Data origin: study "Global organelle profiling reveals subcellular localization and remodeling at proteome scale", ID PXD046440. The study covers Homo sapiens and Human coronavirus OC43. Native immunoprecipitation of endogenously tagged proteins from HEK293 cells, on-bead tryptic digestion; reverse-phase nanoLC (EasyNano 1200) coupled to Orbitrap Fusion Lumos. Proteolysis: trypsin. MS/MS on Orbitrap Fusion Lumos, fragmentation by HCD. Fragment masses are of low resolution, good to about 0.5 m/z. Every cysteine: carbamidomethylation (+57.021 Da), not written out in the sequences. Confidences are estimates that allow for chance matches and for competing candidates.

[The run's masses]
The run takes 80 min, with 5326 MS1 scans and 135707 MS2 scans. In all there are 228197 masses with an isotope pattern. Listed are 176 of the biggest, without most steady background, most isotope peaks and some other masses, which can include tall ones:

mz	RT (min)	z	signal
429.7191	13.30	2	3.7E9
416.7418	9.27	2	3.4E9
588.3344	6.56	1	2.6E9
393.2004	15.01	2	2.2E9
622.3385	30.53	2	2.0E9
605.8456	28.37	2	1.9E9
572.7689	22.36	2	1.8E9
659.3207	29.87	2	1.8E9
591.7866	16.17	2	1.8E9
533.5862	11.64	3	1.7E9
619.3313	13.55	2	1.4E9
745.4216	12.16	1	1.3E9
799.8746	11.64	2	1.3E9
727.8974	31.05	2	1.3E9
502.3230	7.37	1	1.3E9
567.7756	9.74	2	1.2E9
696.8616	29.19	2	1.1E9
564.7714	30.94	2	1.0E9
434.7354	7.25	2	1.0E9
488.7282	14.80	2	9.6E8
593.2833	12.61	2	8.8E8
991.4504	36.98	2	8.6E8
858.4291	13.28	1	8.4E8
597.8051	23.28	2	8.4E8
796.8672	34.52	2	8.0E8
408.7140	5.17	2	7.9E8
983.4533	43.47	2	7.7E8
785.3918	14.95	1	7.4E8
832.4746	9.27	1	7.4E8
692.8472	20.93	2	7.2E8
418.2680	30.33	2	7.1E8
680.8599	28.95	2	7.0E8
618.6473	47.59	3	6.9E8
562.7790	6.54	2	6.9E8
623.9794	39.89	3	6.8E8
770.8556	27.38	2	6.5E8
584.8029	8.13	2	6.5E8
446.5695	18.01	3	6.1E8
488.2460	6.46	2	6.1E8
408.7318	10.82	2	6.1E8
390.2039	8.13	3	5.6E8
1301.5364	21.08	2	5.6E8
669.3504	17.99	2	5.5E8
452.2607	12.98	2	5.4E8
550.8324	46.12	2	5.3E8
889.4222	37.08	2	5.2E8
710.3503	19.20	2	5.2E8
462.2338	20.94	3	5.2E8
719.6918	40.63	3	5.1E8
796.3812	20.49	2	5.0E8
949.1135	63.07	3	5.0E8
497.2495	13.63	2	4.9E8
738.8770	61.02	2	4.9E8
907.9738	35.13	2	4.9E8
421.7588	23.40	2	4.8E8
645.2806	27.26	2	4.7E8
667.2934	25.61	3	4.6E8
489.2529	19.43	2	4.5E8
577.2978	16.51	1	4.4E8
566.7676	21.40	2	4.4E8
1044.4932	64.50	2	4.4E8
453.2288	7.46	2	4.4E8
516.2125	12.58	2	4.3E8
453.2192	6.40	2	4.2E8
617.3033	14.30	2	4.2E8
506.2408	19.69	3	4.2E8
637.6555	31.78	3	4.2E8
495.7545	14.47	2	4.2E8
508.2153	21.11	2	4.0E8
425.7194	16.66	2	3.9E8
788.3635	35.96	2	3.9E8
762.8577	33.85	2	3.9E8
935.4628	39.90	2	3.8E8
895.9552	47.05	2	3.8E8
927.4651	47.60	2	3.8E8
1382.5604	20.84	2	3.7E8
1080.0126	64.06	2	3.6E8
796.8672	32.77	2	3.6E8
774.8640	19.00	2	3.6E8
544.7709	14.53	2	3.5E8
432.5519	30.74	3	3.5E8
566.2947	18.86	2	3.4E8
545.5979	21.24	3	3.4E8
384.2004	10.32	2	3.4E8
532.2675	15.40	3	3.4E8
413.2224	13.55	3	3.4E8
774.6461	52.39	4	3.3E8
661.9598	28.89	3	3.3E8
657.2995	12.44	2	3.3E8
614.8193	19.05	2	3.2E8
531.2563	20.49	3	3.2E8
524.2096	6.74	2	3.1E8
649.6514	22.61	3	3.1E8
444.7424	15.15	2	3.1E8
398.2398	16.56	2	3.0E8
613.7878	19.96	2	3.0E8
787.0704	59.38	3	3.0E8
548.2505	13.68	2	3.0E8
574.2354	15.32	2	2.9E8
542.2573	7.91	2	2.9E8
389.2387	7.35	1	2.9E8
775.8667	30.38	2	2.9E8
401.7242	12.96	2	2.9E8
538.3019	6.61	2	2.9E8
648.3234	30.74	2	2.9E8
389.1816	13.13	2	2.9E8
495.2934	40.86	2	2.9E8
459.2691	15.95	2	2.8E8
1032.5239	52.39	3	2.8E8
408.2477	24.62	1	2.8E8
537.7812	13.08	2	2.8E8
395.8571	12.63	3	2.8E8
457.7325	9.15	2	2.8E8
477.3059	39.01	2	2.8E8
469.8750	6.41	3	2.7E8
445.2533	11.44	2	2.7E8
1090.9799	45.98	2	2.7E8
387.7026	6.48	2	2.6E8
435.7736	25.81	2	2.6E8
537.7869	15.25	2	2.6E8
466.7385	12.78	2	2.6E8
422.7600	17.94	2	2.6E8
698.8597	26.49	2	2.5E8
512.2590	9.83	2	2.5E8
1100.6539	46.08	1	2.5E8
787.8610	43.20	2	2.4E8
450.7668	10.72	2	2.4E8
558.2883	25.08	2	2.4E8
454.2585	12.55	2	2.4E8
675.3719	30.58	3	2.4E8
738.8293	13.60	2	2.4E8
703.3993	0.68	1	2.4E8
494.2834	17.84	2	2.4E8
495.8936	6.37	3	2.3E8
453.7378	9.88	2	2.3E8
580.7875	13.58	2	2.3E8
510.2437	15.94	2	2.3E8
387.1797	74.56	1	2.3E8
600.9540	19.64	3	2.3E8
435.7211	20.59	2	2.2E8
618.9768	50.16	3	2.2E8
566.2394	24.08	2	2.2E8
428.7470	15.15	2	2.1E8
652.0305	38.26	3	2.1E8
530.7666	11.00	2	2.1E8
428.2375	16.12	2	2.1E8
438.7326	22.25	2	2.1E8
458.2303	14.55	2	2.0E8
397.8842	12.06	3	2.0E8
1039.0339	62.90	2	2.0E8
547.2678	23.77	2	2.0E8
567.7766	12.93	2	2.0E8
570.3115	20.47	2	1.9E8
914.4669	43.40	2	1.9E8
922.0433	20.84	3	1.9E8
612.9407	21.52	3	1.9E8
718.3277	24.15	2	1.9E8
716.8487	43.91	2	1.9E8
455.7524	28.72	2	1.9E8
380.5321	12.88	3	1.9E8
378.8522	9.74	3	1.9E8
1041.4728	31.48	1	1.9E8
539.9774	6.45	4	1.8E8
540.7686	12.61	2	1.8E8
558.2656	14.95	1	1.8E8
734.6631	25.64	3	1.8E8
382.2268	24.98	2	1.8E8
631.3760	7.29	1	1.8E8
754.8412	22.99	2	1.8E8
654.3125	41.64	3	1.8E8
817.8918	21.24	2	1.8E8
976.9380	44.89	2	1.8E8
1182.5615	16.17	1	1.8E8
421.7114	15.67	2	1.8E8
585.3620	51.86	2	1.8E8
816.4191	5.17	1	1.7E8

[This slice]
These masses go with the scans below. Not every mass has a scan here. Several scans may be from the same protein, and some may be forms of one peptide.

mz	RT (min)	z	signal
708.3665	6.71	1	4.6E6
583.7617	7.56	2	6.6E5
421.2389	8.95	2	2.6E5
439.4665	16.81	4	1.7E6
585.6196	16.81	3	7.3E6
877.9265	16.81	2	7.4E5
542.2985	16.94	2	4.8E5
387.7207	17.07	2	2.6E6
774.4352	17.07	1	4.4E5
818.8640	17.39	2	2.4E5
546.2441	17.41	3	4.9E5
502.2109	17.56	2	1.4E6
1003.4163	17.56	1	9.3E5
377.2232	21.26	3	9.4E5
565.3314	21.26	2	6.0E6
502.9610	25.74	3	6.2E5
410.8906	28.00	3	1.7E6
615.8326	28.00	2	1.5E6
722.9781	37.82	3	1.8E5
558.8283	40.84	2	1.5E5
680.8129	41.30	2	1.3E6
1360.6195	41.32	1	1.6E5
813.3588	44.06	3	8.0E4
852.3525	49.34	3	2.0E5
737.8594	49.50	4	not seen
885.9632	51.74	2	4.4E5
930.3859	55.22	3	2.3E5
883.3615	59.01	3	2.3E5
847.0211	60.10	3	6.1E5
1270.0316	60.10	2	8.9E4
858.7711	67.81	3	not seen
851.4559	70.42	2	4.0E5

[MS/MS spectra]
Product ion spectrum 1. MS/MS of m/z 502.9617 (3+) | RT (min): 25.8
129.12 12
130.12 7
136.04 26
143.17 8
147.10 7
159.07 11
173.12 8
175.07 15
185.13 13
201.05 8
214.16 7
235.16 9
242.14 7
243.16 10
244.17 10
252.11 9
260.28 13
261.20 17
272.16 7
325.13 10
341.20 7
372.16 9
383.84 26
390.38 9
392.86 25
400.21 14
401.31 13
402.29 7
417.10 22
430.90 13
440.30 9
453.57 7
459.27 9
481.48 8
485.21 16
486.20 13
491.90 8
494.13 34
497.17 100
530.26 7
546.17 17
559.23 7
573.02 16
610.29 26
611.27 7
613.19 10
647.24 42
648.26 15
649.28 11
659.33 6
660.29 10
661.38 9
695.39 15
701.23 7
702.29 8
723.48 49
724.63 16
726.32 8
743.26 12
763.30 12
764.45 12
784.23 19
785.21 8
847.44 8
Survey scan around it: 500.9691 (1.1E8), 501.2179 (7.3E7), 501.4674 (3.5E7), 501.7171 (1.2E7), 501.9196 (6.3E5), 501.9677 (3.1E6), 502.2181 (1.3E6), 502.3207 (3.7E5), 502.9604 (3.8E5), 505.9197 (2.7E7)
Explained peaks: 175.07 y1 +R, 417.10 y3 +LE, 546.17 y4 +E, 647.24 y5 +T, 784.23 y6 +H, 392.86 y6++, 143.17 b2++ +RQ, 610.29 b5 +VIL, 723.48 b6 +L, 430.90 b7++ +H, 481.48 b8++ +T, 611.27 b5 isotope, 648.26 y5 isotope, 724.63 b6 isotope, 785.21 y6 isotope
Best hit: RQVILLHTELER
Estimated confidence: 0.99

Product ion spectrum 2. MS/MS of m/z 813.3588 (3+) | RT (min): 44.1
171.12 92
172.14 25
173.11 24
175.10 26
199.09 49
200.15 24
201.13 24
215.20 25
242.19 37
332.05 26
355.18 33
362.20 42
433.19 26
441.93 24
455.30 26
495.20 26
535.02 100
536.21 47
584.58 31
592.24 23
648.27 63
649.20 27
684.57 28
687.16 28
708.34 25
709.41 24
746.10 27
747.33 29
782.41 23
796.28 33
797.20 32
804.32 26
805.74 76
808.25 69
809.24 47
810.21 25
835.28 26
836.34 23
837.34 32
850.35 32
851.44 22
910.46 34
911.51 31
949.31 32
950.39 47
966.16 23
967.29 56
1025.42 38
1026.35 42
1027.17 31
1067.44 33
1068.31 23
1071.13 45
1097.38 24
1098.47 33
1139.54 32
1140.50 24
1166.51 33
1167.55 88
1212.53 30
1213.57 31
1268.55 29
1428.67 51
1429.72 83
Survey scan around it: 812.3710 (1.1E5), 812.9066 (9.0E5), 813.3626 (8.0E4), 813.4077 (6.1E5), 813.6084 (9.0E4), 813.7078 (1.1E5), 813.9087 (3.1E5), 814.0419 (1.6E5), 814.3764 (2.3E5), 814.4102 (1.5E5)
Explained peaks: 175.10 y1 +R, 796.28 y6, 949.31 y15++, 1139.54 y18++ +GYC, 684.57 b11++
Best hit: CGYCSMYFSPNKFIFHSHR
Estimated confidence: 0.40

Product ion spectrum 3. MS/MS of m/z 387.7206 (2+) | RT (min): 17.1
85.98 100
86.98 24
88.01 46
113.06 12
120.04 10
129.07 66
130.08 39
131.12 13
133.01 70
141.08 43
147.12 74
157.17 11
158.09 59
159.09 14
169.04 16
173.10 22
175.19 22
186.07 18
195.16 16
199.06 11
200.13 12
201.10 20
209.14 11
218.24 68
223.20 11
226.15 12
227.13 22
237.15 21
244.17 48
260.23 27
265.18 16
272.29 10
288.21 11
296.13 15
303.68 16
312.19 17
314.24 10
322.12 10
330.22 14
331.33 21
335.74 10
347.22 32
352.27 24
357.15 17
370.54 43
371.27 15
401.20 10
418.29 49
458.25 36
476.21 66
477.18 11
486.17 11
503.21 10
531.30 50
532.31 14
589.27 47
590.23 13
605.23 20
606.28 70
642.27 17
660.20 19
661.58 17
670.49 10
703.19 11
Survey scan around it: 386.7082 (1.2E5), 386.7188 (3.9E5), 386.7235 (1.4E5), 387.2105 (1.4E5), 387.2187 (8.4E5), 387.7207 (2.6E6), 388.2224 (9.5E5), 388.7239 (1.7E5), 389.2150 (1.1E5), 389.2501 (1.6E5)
Explained peaks: 147.12 y1 +K, 218.24 y2 +A, 331.33 y3 +I, 418.29 y4 +S, 531.30 y5 +L, 244.17 b2 +DQ, 357.15 b3 +L, 129.07 y1-H2O, 200.13 y2-H2O, 314.24 y3-NH3, 226.15 b2-H2O, 227.13 b2-NH3, 88.01 a1, 85.98 immonium L/I, 532.31 y5 isotope
Best hit: DQLSIAK
Estimated confidence: 0.90

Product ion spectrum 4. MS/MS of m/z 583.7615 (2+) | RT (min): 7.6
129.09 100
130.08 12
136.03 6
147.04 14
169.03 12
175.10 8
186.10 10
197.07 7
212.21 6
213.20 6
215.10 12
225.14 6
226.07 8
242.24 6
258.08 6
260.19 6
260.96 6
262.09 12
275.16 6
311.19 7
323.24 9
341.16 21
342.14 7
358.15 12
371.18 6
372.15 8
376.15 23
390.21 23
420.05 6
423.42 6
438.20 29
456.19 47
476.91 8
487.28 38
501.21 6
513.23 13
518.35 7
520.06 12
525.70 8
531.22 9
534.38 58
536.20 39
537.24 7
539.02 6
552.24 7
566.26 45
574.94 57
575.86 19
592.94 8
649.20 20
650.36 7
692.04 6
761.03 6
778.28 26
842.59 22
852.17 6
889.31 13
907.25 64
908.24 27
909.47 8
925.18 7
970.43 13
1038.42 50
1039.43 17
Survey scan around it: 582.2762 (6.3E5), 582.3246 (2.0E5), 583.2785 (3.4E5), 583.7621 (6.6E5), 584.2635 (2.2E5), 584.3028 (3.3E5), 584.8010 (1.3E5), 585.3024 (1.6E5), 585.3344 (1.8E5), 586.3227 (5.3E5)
Explained peaks: 147.04 y1 +K, 262.09 y2 +D, 376.15 y4 +GG, 536.20 y5 +C, 649.20 y6 +I, 778.28 y7 +E, 907.25 y8 +E, 1038.42 y9 +M, 260.19 b2 +KM, 129.09 y1-H2O, 358.15 y4-H2O, 889.31 y8-H2O, 371.18 b3-H2O, 372.15 b3-NH3, 501.21 b4-NH3, 574.94 p-H2O++, 537.24 y5 isotope, 650.36 y6 isotope, 908.24 y8 isotope, 1039.43 y9 isotope
Best hit: KMEEICGGDK
Estimated confidence: 0.99

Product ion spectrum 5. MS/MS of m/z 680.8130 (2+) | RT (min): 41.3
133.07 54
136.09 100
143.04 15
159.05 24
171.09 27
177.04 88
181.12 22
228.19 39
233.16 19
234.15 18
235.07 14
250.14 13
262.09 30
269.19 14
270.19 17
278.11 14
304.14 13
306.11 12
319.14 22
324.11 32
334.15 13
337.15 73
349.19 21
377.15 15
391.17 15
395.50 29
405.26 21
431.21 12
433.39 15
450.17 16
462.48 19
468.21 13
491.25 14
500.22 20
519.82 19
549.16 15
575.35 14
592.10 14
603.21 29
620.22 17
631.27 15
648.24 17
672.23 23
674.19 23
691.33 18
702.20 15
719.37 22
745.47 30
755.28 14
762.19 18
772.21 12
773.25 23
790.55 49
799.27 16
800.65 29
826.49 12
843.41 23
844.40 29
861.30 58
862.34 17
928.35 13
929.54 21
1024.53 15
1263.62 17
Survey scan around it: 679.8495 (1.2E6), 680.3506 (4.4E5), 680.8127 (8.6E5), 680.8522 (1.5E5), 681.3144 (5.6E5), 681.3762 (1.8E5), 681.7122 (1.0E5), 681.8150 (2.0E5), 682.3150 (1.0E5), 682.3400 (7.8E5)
Explained peaks: 177.04 y2 +TG, 337.15 y3 +C, 500.22 y4 +Y, 270.19 b3 +VGL, 648.24 b6 +TNY, 719.37 b7 +A, 790.55 b8 +A, 861.30 b9 +A, 1024.53 b10 +Y, 159.05 y2-H2O, 319.14 y3-H2O, 468.21 b5-NH3, 631.27 b6-NH3, 843.41 b9-H2O, 844.40 b9-NH3, 691.33 a7, 136.09 immonium Y, 862.34 b9 isotope
Best hit: VGLTNYAAAYCTG
Estimated confidence: 0.99

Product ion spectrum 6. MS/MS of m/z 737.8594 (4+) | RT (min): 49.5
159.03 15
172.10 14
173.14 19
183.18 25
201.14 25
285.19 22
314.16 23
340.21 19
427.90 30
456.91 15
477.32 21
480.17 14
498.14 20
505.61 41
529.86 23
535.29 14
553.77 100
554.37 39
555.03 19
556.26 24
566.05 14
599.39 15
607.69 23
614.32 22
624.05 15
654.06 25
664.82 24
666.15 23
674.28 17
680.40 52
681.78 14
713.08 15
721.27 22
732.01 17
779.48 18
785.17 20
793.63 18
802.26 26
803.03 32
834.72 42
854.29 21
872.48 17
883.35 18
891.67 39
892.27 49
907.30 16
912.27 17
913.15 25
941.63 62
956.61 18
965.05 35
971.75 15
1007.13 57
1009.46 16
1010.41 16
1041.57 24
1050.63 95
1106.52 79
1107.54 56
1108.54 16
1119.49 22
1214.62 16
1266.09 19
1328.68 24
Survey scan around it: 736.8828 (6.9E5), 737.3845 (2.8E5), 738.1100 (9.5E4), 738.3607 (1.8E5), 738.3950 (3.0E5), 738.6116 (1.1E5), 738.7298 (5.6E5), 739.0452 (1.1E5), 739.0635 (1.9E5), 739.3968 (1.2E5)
Explained peaks: 556.26 y4, 912.27 y7 +PQM, 456.91 y7++, 1009.46 y8 +P, 505.61 y8++, 1106.52 y9 +P, 553.77 y9++, 802.26 y14++, 285.19 b2 +M(+15.99)H, 785.17 b7, 872.48 b8 +S, 529.86 b10++ +VS, 854.29 b8-H2O, 913.15 b18-H2O++, 1107.54 y9 isotope
Best hit: M(+15.99)HAGQLMSVSSSLPIEGTPPPQMPHFR
Estimated confidence: 0.70
Could also be: MHAGQLM(+15.99)SVSSSLPIEGTPPPQMPHFR, probability 0.20
These differ only in where the modification sits.

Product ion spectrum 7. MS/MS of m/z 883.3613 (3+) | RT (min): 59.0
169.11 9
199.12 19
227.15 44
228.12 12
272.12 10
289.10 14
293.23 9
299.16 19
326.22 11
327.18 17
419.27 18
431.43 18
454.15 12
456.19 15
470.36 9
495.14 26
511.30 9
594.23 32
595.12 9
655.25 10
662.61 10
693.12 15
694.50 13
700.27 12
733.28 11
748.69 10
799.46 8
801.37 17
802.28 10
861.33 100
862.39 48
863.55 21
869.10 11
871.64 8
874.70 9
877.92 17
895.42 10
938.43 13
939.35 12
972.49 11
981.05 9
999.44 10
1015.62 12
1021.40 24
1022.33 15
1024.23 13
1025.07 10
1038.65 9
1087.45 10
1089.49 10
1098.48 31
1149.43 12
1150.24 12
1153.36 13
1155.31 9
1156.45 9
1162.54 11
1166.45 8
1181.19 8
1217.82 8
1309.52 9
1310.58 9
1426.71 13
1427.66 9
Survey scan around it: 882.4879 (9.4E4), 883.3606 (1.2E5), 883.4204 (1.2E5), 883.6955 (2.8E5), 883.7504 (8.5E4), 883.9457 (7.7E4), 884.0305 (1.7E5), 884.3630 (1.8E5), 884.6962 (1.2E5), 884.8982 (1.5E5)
Explained peaks: 495.14 y3 +CCR, 594.23 y4 +V, 861.33 y7 +PAV, 1021.40 y8 +C, 511.30 y8++, 1149.43 y9 +Q, 1309.52 y10 +C, 655.25 y10++, 1015.62 y16++, 327.18 b2 +YY, 456.19 b3 +E, 895.42 b6 +YEF, 1155.31 b8 +ME, 299.16 a2, 595.12 y4 isotope, 862.39 y7 isotope, 1022.33 y8 isotope, 1310.58 y10 isotope
Best hit: YYEYEFMELACQCPAVVCCR
Estimated confidence: 0.99

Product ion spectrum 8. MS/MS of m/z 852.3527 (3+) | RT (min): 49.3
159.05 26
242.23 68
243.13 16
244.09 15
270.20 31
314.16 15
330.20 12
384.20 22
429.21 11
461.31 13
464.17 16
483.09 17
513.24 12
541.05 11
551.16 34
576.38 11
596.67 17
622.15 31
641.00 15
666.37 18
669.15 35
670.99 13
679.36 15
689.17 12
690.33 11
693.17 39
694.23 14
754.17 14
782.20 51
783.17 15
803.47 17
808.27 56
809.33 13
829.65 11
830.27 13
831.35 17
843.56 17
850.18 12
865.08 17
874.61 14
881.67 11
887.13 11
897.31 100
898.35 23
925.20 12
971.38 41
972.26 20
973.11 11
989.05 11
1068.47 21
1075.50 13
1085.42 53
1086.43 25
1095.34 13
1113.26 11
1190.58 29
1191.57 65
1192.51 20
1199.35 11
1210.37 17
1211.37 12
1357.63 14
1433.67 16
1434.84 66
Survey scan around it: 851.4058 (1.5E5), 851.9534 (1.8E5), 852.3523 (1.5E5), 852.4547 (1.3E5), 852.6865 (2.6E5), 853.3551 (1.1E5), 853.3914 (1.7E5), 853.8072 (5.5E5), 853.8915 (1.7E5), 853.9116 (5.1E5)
Explained peaks: 464.17 y4, 551.16 y5 +S, 622.15 y6 +A, 693.17 y7 +A, 808.27 y8 +D, 971.38 y9 +Y, 1085.42 y10 +N, 830.27 y15++, 483.09 b4, 242.23 b4++, 669.15 b5 +W, 782.20 b6 +I, 897.31 b7 +D, 1095.34 b9 +PT, 1210.37 b10 +D, 679.36 b11++ +M(+15.99), 874.61 b14++ +LNY, 159.05 immonium W, 694.23 y7 isotope, 783.17 b6 isotope, 809.33 y8 isotope, 898.35 b7 isotope, 972.26 y9 isotope, 1086.43 y10 isotope, 1211.37 b10 isotope
Best hit: HDDDWIDPTDM(+15.99)LNYDAASGTMR
Estimated confidence: 0.99

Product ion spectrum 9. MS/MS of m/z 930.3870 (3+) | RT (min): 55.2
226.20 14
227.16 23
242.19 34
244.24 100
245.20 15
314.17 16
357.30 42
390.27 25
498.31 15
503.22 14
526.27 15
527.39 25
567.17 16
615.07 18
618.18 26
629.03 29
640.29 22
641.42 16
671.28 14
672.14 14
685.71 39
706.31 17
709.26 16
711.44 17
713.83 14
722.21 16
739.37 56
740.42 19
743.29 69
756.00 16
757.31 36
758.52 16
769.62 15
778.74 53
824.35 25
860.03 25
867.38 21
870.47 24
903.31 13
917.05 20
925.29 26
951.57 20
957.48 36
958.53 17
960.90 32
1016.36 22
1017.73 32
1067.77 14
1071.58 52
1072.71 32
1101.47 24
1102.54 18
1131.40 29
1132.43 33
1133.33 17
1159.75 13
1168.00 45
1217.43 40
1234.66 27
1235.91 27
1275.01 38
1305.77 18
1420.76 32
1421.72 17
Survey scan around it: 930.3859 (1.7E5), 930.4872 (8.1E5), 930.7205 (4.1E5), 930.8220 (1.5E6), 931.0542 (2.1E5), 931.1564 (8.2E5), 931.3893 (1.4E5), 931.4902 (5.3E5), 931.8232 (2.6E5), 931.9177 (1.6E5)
Against scan 8, this peptide measures about 234.10 Da heavier. Moved by the same mass: that scan's b5 to 903.31 (b7 here), b6 to 1016.36 (b8 here), b7 to 1131.40 (b9 here).
Explained peaks: 567.17 y5, 709.26 y7 +AA, 824.35 y8 +D, 1101.47 y10 +NY, 244.24 b4++, 903.31 b7 +DDW, 1016.36 b8 +I, 1131.40 b9 +D, 615.07 b10++ +P, 1234.66 b22++, 713.83 b12-H2O++, 1102.54 y10 isotope
Best hit: YAHDDDWIDPTDMLNYDAASGTM(+15.99)R
Estimated confidence: 0.85

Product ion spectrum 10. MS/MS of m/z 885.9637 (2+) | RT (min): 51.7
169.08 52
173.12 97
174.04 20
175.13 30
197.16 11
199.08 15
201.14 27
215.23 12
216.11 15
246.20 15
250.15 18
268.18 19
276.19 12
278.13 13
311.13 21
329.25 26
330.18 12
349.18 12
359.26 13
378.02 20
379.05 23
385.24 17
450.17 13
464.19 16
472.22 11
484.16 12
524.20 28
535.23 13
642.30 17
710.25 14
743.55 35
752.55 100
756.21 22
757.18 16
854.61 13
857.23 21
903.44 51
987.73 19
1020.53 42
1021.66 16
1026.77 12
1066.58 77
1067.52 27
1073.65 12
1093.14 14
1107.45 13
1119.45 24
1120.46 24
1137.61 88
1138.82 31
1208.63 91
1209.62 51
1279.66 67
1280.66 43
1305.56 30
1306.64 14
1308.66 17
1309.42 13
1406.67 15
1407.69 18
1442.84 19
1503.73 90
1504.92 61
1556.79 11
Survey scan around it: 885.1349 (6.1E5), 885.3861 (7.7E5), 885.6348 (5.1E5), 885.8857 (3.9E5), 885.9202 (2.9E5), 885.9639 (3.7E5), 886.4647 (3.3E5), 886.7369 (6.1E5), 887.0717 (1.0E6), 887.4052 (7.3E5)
Explained peaks: 175.13 y1 +R, 246.20 y2 +A, 359.26 y3 +L, 472.22 y4 +L, 642.30 y6 +GL, 743.55 y7 +T, 903.44 y8 +C, 1066.58 y9 +Y, 1137.61 y10 +A, 1208.63 y11 +A, 1279.66 y12 +A, 1442.84 y13 +Y, 1556.79 y14 +N, 215.23 b2 +LT, 329.25 b3 +N, 197.16 b2-H2O, 311.13 b3-H2O, 464.19 a4, 535.23 a5, 1067.52 y9 isotope, 1209.62 y11 isotope, 1280.66 y12 isotope
Best hit: LTNYAAAYCTGLLLAR
Estimated confidence: 0.99

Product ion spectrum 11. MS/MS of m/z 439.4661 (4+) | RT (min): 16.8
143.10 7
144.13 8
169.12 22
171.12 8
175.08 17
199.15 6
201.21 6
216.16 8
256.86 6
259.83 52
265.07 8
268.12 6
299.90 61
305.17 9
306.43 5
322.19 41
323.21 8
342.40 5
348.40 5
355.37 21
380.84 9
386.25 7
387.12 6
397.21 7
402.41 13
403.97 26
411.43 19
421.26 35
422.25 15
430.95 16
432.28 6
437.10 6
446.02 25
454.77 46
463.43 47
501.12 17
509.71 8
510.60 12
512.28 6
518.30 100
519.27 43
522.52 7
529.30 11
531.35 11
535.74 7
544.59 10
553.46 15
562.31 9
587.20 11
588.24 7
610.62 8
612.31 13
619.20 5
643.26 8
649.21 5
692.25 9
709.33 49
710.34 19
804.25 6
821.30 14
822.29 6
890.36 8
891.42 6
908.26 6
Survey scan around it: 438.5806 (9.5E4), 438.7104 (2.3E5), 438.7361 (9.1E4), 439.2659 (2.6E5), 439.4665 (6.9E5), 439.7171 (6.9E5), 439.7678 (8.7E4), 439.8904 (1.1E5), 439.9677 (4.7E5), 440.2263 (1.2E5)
Explained peaks: 175.08 y1 +R, 322.19 y2 +F, 421.26 y3 +V, 518.30 y4 +P, 259.83 y4++, 143.10 b2++ +KR, 529.30 b4 +ED, 265.07 b4++, 692.25 b5 +Y, 821.30 b6 +E, 411.43 b6++, 908.26 b7 +S, 454.77 b7++, 562.31 b9++ +QS, 619.20 b10++ +N, 305.17 y2-NH3, 268.12 b2-NH3, 397.21 b3-NH3, 512.28 b4-NH3, 804.25 b6-NH3, 890.36 b7-H2O, 509.71 b8-H2O++, 553.46 b9-H2O++, 386.25 a3, 519.27 y4 isotope, 822.29 b6 isotope
Best hit: KREDYESQSNPVFR
Estimated confidence: 0.99

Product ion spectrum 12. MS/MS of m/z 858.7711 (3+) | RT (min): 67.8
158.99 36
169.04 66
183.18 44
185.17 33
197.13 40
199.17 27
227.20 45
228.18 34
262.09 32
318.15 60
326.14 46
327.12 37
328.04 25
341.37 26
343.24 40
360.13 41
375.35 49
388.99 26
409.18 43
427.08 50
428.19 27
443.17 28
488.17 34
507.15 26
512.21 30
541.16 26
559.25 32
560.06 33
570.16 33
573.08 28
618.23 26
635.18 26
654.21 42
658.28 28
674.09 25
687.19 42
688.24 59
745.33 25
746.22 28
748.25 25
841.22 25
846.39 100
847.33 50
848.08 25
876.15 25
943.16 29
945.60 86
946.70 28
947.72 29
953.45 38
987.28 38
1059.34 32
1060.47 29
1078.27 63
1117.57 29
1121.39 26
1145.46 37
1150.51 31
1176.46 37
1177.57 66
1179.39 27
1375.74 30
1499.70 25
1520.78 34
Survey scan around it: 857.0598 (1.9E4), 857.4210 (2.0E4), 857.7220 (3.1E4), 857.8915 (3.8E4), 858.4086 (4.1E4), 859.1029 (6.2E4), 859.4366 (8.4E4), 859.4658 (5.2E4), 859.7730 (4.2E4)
Explained peaks: 262.09 y2 +DK, 375.35 y3 +L, 488.17 y4 +I, 559.25 y5 +A, 658.28 y6 +V, 745.33 y7 +S, 846.39 y8 +T, 945.60 y9 +V, 1145.46 y11 +SL, 1177.57 y22++, 318.15 b3 +GYP, 1117.57 b10, 847.33 y8 isotope, 946.70 y9 isotope
Best hit: GYPLPFDPDDPNTSLVTSVAILDK
Estimated confidence: 0.99

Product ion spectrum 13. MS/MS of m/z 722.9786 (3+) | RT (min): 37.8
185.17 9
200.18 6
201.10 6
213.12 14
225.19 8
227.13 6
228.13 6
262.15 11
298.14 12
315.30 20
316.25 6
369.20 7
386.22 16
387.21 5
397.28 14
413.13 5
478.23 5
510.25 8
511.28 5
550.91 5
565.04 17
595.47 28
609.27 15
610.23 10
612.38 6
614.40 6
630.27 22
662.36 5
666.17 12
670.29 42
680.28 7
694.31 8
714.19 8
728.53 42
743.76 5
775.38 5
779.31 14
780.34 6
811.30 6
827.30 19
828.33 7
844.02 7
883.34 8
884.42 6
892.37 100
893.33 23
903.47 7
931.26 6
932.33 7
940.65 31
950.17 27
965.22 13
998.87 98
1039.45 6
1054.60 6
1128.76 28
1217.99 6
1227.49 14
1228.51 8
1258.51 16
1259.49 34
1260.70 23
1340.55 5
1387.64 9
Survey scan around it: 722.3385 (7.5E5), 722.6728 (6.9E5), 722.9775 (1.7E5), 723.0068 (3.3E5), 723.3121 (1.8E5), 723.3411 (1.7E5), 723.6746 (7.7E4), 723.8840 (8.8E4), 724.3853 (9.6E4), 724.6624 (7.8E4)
Explained peaks: 262.15 y2 +SR, 478.23 y4 +TD, 728.53 y6 +YS, 827.30 y7 +V, 940.65 y8 +L, 1039.45 y9 +V, 1259.49 y11 +GY, 630.27 y11++, 298.14 b2 +HC, 397.28 b6++, 965.22 b8 +DG, 1227.49 b10 +YV, 614.40 b10++, 1340.55 b11 +L, 670.29 b11++, 775.38 b6-H2O, 565.04 b9++ or y5, 828.33 y7 isotope, 1228.51 b10 isotope
Best hit: HCFSCTDGYVLVYSTDSR
Estimated confidence: 0.99

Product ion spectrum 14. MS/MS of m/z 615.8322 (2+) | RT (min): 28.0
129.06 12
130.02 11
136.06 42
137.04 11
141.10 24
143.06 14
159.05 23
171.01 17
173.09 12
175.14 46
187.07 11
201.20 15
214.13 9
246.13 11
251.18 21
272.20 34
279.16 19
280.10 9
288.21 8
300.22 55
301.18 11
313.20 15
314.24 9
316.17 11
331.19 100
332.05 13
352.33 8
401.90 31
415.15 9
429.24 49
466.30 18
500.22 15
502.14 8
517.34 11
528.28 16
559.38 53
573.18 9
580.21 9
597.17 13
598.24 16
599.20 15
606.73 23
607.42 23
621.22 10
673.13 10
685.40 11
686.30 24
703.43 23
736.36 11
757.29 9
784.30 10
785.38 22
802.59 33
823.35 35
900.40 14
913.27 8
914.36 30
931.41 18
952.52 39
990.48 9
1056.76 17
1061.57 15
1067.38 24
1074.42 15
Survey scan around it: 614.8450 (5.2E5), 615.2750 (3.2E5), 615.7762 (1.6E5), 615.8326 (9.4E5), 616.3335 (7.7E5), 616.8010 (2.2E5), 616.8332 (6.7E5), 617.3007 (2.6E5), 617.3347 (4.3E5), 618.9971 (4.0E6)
Explained peaks: 175.14 y1 +R, 331.19 y2 +R, 517.34 y4 +AD, 703.43 y6 +SV, 352.33 y6++, 802.59 y7 +V, 401.90 y7++, 931.41 y8 +E, 466.30 y8++, 559.38 y9++ +W, 300.22 b2 +LW, 429.24 b3 +E, 528.28 b4 +V, 785.38 b7 +SVA, 900.40 b8 +D, 1056.76 b9 +R, 313.20 y2-H2O, 685.40 y6-H2O, 272.20 a2, 500.22 a4 or y4-NH3, 606.73 p-H2O++, 159.05 immonium W
Best hit: LWEVSVADRR
Estimated confidence: 0.99

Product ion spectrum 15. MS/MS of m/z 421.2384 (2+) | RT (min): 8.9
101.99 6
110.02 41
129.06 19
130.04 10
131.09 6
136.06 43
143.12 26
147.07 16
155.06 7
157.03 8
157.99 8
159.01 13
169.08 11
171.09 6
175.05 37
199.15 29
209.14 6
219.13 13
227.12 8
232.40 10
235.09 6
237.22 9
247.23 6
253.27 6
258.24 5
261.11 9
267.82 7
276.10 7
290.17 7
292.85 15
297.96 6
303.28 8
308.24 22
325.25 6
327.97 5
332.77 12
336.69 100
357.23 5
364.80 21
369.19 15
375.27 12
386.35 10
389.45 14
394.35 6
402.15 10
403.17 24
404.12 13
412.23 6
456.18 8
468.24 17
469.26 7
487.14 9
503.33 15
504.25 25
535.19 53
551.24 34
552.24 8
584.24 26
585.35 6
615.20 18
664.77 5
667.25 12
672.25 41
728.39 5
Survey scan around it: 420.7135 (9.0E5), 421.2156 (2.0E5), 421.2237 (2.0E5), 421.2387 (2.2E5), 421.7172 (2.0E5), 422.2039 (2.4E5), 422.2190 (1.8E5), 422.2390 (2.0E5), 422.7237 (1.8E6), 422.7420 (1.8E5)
Explained peaks: 175.05 y1 +R, 369.19 y3 +HG, 468.24 y4 +V, 615.20 y5 +M(+15.99), 308.24 y5++, 728.39 y6 +L, 364.80 y6++, 227.12 b2 +LL, 667.25 b6, 157.03 y1-H2O, 209.14 b2-H2O, 199.15 a2, 412.23 p-H2O++, 110.02 immonium H, 469.26 y4 isotope
Best hit: LLM(+15.99)VHGR
Estimated confidence: 0.99

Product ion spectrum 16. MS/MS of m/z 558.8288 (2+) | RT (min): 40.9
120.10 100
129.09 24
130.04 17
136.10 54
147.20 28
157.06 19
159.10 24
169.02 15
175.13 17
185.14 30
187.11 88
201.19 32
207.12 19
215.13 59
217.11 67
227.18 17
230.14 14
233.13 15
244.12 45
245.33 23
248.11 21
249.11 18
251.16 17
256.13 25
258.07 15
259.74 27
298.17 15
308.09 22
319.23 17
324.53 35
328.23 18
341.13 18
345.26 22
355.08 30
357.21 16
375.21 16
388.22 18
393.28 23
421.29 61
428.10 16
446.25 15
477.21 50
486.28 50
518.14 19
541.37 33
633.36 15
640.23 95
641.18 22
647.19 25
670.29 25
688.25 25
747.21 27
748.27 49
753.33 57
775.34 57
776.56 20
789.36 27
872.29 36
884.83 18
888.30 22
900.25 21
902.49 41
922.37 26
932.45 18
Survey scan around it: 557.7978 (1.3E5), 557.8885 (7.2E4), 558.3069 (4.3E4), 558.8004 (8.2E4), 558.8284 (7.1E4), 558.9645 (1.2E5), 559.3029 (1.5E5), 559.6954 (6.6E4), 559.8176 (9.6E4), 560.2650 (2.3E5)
Explained peaks: 175.13 y1 +R, 428.10 y3 +PR, 541.37 y4 +I, 688.25 y5 +F, 789.36 y6 +T, 902.49 y7 +I, 215.13 b2 +VD, 328.23 b3 +I, 157.06 y1-H2O, 187.11 a2, 120.10 immonium F
Best hit: VDITFIPRR
Estimated confidence: 0.98

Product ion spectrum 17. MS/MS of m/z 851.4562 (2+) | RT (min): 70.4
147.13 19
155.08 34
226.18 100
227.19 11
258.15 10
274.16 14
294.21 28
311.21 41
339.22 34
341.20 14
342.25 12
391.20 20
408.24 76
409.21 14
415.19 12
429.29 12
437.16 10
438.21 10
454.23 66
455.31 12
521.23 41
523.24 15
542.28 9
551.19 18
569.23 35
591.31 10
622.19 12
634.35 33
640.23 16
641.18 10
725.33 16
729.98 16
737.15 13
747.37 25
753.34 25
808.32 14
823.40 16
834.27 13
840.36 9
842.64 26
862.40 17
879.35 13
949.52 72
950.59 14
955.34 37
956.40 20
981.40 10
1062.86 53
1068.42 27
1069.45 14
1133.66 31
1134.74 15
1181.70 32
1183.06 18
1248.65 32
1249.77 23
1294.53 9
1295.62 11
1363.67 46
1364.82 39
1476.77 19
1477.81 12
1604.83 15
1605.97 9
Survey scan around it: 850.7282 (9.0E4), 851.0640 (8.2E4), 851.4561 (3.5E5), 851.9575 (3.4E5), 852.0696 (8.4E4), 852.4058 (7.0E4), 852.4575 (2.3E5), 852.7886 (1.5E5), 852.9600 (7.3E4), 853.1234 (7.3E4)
Explained peaks: 147.13 y1 +K, 294.21 y2 +F, 408.24 y3 +N, 521.23 y4 +I, 634.35 y5 +L, 747.37 y6 +I, 862.40 y7 +D, 949.52 y8 +S, 1133.66 y10 +AL, 1248.65 y11 +D, 1363.67 y12 +D, 1476.77 y13 +L, 1604.83 y15 +GA, 155.08 b2 +PG, 226.18 b3 +A, 339.22 b4 +L, 454.23 b5 +D, 569.23 b6 +D, 640.23 b7 +A, 753.34 b8 +L, 840.36 b9 +S, 955.34 b10 +D, 1068.42 b11 +I, 1181.70 b12 +L, 391.20 y3-NH3, 729.98 y13-H2O++, 437.16 b5-NH3, 551.19 b6-H2O, 622.19 b7-H2O, 311.21 a4, 725.33 a8, 842.64 p-H2O++, 409.21 y3 isotope, 455.31 b5 isotope, 950.59 y8 isotope, 956.40 b10 isotope, 1069.45 b11 isotope, 1134.74 y10 isotope, 1249.77 y11 isotope, 1364.82 y12 isotope, 1477.81 y13 isotope, 1605.97 y15 isotope
Best hit: PGALDDALSDILINFK
Estimated confidence: 0.99

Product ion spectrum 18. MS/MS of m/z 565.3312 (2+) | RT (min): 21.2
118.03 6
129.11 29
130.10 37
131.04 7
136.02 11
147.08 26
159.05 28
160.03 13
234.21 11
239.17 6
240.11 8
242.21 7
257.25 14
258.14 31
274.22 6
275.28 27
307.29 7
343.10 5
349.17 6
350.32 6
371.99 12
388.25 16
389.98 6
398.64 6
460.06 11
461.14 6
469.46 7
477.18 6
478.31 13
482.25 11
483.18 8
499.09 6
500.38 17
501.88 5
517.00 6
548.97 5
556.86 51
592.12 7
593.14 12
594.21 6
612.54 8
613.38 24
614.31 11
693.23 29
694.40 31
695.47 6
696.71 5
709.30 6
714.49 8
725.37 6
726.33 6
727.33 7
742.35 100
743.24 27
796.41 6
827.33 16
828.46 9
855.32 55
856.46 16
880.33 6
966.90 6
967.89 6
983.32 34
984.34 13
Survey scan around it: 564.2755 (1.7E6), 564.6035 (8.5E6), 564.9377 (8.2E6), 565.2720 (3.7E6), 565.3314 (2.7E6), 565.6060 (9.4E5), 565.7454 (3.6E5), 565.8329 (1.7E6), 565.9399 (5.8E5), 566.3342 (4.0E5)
Explained peaks: 147.08 y1 +K, 275.28 y2 +Q, 388.25 y3 +I, 500.38 b4, 613.38 b5 +L, 742.35 b6 +E, 855.32 b7 +I, 983.32 b8 +Q, 130.10 y1-NH3, 257.25 y2-H2O, 482.25 b4-H2O, 258.14 a2, 129.11 a1 or y1-H2O, 614.31 b5 isotope, 856.46 b7 isotope, 984.34 b8 isotope
Best hit: RETLLEIQK
Estimated confidence: 0.99

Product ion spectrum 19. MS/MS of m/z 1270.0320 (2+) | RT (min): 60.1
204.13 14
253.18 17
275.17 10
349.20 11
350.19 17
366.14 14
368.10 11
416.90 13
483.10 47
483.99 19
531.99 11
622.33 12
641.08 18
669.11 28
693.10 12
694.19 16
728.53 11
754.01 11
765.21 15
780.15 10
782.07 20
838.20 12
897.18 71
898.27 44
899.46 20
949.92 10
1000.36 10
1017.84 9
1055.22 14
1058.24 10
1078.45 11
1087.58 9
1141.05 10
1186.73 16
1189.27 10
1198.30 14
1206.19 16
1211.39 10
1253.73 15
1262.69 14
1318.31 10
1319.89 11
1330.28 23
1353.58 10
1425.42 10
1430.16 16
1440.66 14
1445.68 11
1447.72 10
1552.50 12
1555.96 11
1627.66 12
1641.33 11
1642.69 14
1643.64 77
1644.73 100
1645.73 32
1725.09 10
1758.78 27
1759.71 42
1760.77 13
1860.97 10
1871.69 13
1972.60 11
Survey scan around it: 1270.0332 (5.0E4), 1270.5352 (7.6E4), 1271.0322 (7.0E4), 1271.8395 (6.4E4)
Against scan 8, the neutral mass is about 15.99 Da lighter. The peaks in common include that scan's b4, b5, b6, b7, y6 and y7.
Explained peaks: 622.33 y6, 693.10 y7 +A, 1198.30 y11, 1642.69 y15, 253.18 b2 +HD, 368.10 b3 +D, 483.10 b4 +D, 669.11 b5 +W, 782.07 b6 +I, 897.18 b7 +D, 350.19 b3-H2O, 641.08 a5, 483.99 b4 isotope, 898.27 b7 isotope
Best hit: HDDDWIDPTDMLNYDAASGTMR
Estimated confidence: 0.90

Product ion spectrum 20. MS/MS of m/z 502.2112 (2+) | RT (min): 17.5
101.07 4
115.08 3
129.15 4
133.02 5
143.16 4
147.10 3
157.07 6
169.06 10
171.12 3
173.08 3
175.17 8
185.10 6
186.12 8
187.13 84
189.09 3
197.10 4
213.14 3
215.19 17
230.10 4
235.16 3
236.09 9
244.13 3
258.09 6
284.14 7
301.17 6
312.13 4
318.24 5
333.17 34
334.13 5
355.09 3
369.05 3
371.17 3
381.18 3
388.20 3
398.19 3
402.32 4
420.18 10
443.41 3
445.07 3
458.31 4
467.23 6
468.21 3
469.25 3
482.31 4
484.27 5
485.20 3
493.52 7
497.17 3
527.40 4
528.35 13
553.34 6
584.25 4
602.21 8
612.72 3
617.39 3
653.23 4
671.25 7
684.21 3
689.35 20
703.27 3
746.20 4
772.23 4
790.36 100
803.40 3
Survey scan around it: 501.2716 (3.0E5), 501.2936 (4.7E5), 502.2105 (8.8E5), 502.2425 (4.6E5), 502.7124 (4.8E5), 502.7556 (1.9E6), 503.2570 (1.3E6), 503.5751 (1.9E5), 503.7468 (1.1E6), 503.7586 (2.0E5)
Explained peaks: 236.09 y2 +CG, 333.17 y3 +P, 420.18 y4 +S, 703.27 y7 +PVS, 186.12 b2 +GQ, 301.17 b3 +D, 398.19 b4 +P, 497.17 b5 +V, 584.25 b6 +S, 671.25 b7 +S, 169.06 b2-NH3, 284.14 b3-NH3, 381.18 b4-NH3, 653.23 b7-H2O
Best hit: GQDPVSSPCG
Estimated confidence: 0.99

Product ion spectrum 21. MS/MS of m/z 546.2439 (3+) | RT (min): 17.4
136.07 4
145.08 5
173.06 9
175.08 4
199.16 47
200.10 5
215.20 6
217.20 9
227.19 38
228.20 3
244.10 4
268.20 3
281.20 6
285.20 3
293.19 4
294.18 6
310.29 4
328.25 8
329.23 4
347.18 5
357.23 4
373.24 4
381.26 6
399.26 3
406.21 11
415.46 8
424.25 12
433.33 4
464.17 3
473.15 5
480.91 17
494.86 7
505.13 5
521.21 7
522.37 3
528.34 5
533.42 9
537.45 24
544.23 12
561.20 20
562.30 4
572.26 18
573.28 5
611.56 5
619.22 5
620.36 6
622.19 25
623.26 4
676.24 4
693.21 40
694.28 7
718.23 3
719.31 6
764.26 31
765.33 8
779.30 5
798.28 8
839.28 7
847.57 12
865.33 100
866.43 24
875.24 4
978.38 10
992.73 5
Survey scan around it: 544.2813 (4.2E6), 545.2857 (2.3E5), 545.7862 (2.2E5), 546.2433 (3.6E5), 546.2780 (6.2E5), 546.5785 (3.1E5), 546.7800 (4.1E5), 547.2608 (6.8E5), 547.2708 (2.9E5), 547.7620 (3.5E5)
Explained peaks: 175.08 y1 +R, 464.17 y4 +SSD, 561.20 y5 +P, 676.24 y6 +D, 839.28 y7 +Y, 533.42 y9++ +PE, 473.15 b5, 572.26 b6 +V, 798.28 b8 +PE, 544.23 y5-NH3 or a6, 622.19 b12-NH3++ or b12-H2O++, 136.07 immonium Y, 562.30 y5 isotope, 573.28 b6 isotope
Best hit: RGDGSVPEYDPSSDR
Estimated confidence: 0.99

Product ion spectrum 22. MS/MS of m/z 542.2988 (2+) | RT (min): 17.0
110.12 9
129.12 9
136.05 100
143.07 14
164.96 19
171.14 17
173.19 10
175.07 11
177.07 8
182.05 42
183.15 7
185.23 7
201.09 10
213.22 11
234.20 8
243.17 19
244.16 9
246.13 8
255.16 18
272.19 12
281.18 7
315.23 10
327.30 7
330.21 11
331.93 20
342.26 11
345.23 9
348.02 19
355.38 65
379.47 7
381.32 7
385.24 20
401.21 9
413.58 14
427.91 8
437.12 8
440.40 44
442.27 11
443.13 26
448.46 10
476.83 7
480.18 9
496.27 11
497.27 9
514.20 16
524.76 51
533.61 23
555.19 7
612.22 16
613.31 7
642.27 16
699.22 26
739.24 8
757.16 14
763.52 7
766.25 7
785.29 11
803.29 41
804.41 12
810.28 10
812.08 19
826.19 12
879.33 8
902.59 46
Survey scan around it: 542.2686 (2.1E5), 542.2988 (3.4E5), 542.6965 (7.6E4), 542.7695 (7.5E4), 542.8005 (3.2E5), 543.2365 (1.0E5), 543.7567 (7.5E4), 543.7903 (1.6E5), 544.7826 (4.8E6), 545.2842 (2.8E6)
Explained peaks: 175.07 y1 +R, 272.19 y2 +P, 385.24 y3 +L, 514.20 y4 +E, 642.27 y6 +GA, 757.16 y7 +D, 171.14 b2 +GL, 327.30 b3 +R, 442.27 b4 +D, 699.22 b7 +GAE, 255.16 y2-NH3, 496.27 y4-H2O, 143.07 a2
Best hit: GLRDGAELPR
Estimated confidence: 0.99

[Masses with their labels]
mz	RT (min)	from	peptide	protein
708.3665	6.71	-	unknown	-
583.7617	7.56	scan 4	KMEEICGGDK	ATL1
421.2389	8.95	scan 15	LLM(+15.99)VHGR	ATP9A (or a close relative)
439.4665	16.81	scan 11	KREDYESQSNPVFR	CLCC1
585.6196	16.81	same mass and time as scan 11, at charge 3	KREDYESQSNPVFR	CLCC1
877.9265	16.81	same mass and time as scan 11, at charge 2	KREDYESQSNPVFR	CLCC1
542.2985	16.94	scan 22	GLRDGAELPR	NKIRAS2
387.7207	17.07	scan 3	DQLSIAK	-
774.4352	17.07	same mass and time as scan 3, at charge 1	DQLSIAK	-
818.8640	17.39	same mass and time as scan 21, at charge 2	RGDGSVPEYDPSSDR	MAGI1
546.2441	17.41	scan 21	RGDGSVPEYDPSSDR	MAGI1
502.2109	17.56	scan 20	GQDPVSSPCG	CLCC1
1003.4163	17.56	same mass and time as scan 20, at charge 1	GQDPVSSPCG	CLCC1
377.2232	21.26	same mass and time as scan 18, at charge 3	RETLLEIQK	CLCC1
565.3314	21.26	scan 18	RETLLEIQK	CLCC1
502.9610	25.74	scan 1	RQVILLHTELER	DCAKD
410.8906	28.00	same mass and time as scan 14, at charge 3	LWEVSVADRR	NKIRAS2
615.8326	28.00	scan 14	LWEVSVADRR	NKIRAS2
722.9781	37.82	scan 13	HCFSCTDGYVLVYSTDSR	NKIRAS2
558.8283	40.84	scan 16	VDITFIPRR	ANKEF1
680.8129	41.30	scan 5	VGLTNYAAAYCTG	RPL5
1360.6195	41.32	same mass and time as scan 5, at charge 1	VGLTNYAAAYCTG	RPL5
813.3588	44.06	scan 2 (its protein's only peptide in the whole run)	CGYCSMYFSPNKFIFHSHR (only a guess)	SKOR1, if the peptide is right (rests on one peptide)
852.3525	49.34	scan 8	HDDDWIDPTDM(+15.99)LNYDAASGTMR	CLCC1
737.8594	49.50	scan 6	M(+15.99)HAGQLMSVSSSLPIEGTPPPQMPHFR (site uncertain)	ERI1
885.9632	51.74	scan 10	LTNYAAAYCTGLLLAR	RPL5
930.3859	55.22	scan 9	YAHDDDWIDPTDMLNYDAASGTM(+15.99)R	CLCC1
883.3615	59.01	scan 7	YYEYEFMELACQCPAVVCCR	ATP9A
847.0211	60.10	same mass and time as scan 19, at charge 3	HDDDWIDPTDMLNYDAASGTMR	CLCC1
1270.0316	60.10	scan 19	HDDDWIDPTDMLNYDAASGTMR	CLCC1
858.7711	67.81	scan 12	GYPLPFDPDDPNTSLVTSVAILDK	MAGI1
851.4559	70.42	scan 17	PGALDDALSDILINFK	CLCC1

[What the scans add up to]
- Scans 5 and 10: 2 peptides of Large ribosomal subunit protein uL18 (RPL5, P46777). These scans cover residues 90-107 of its 297 residues.
- Scans 7 and 15: 2 peptides of Probable phospholipid-transporting ATPase IIA (ATP9A, O75110). These scans cover residues 740-759 and 827-833 of its 1047 residues. 1 of the peptides could also come from a close relative.
- Scans 8, 9, 11, 17, 18, 19 and 20: 6 peptides of Chloride channel CLIC-like protein 1 (CLCC1, Q96S66). These scans cover residues 17-40, 85-98, 131-139, 148-163 and 542-551 of its 551 residues.
- Scans 12 and 21: 2 peptides of Membrane-associated guanylate kinase, WW and PDZ domain-containing protein 1 (MAGI1, Q96QZ7). These scans cover residues 555-578 and 1232-1246 of its 1491 residues.
- Scans 13, 14 and 22: 3 peptides of NF-kappa-B inhibitor-interacting Ras-like protein 2 (NKIRAS2, Q9NYR9). These scans cover residues 64-91 and 146-155 of its 191 residues.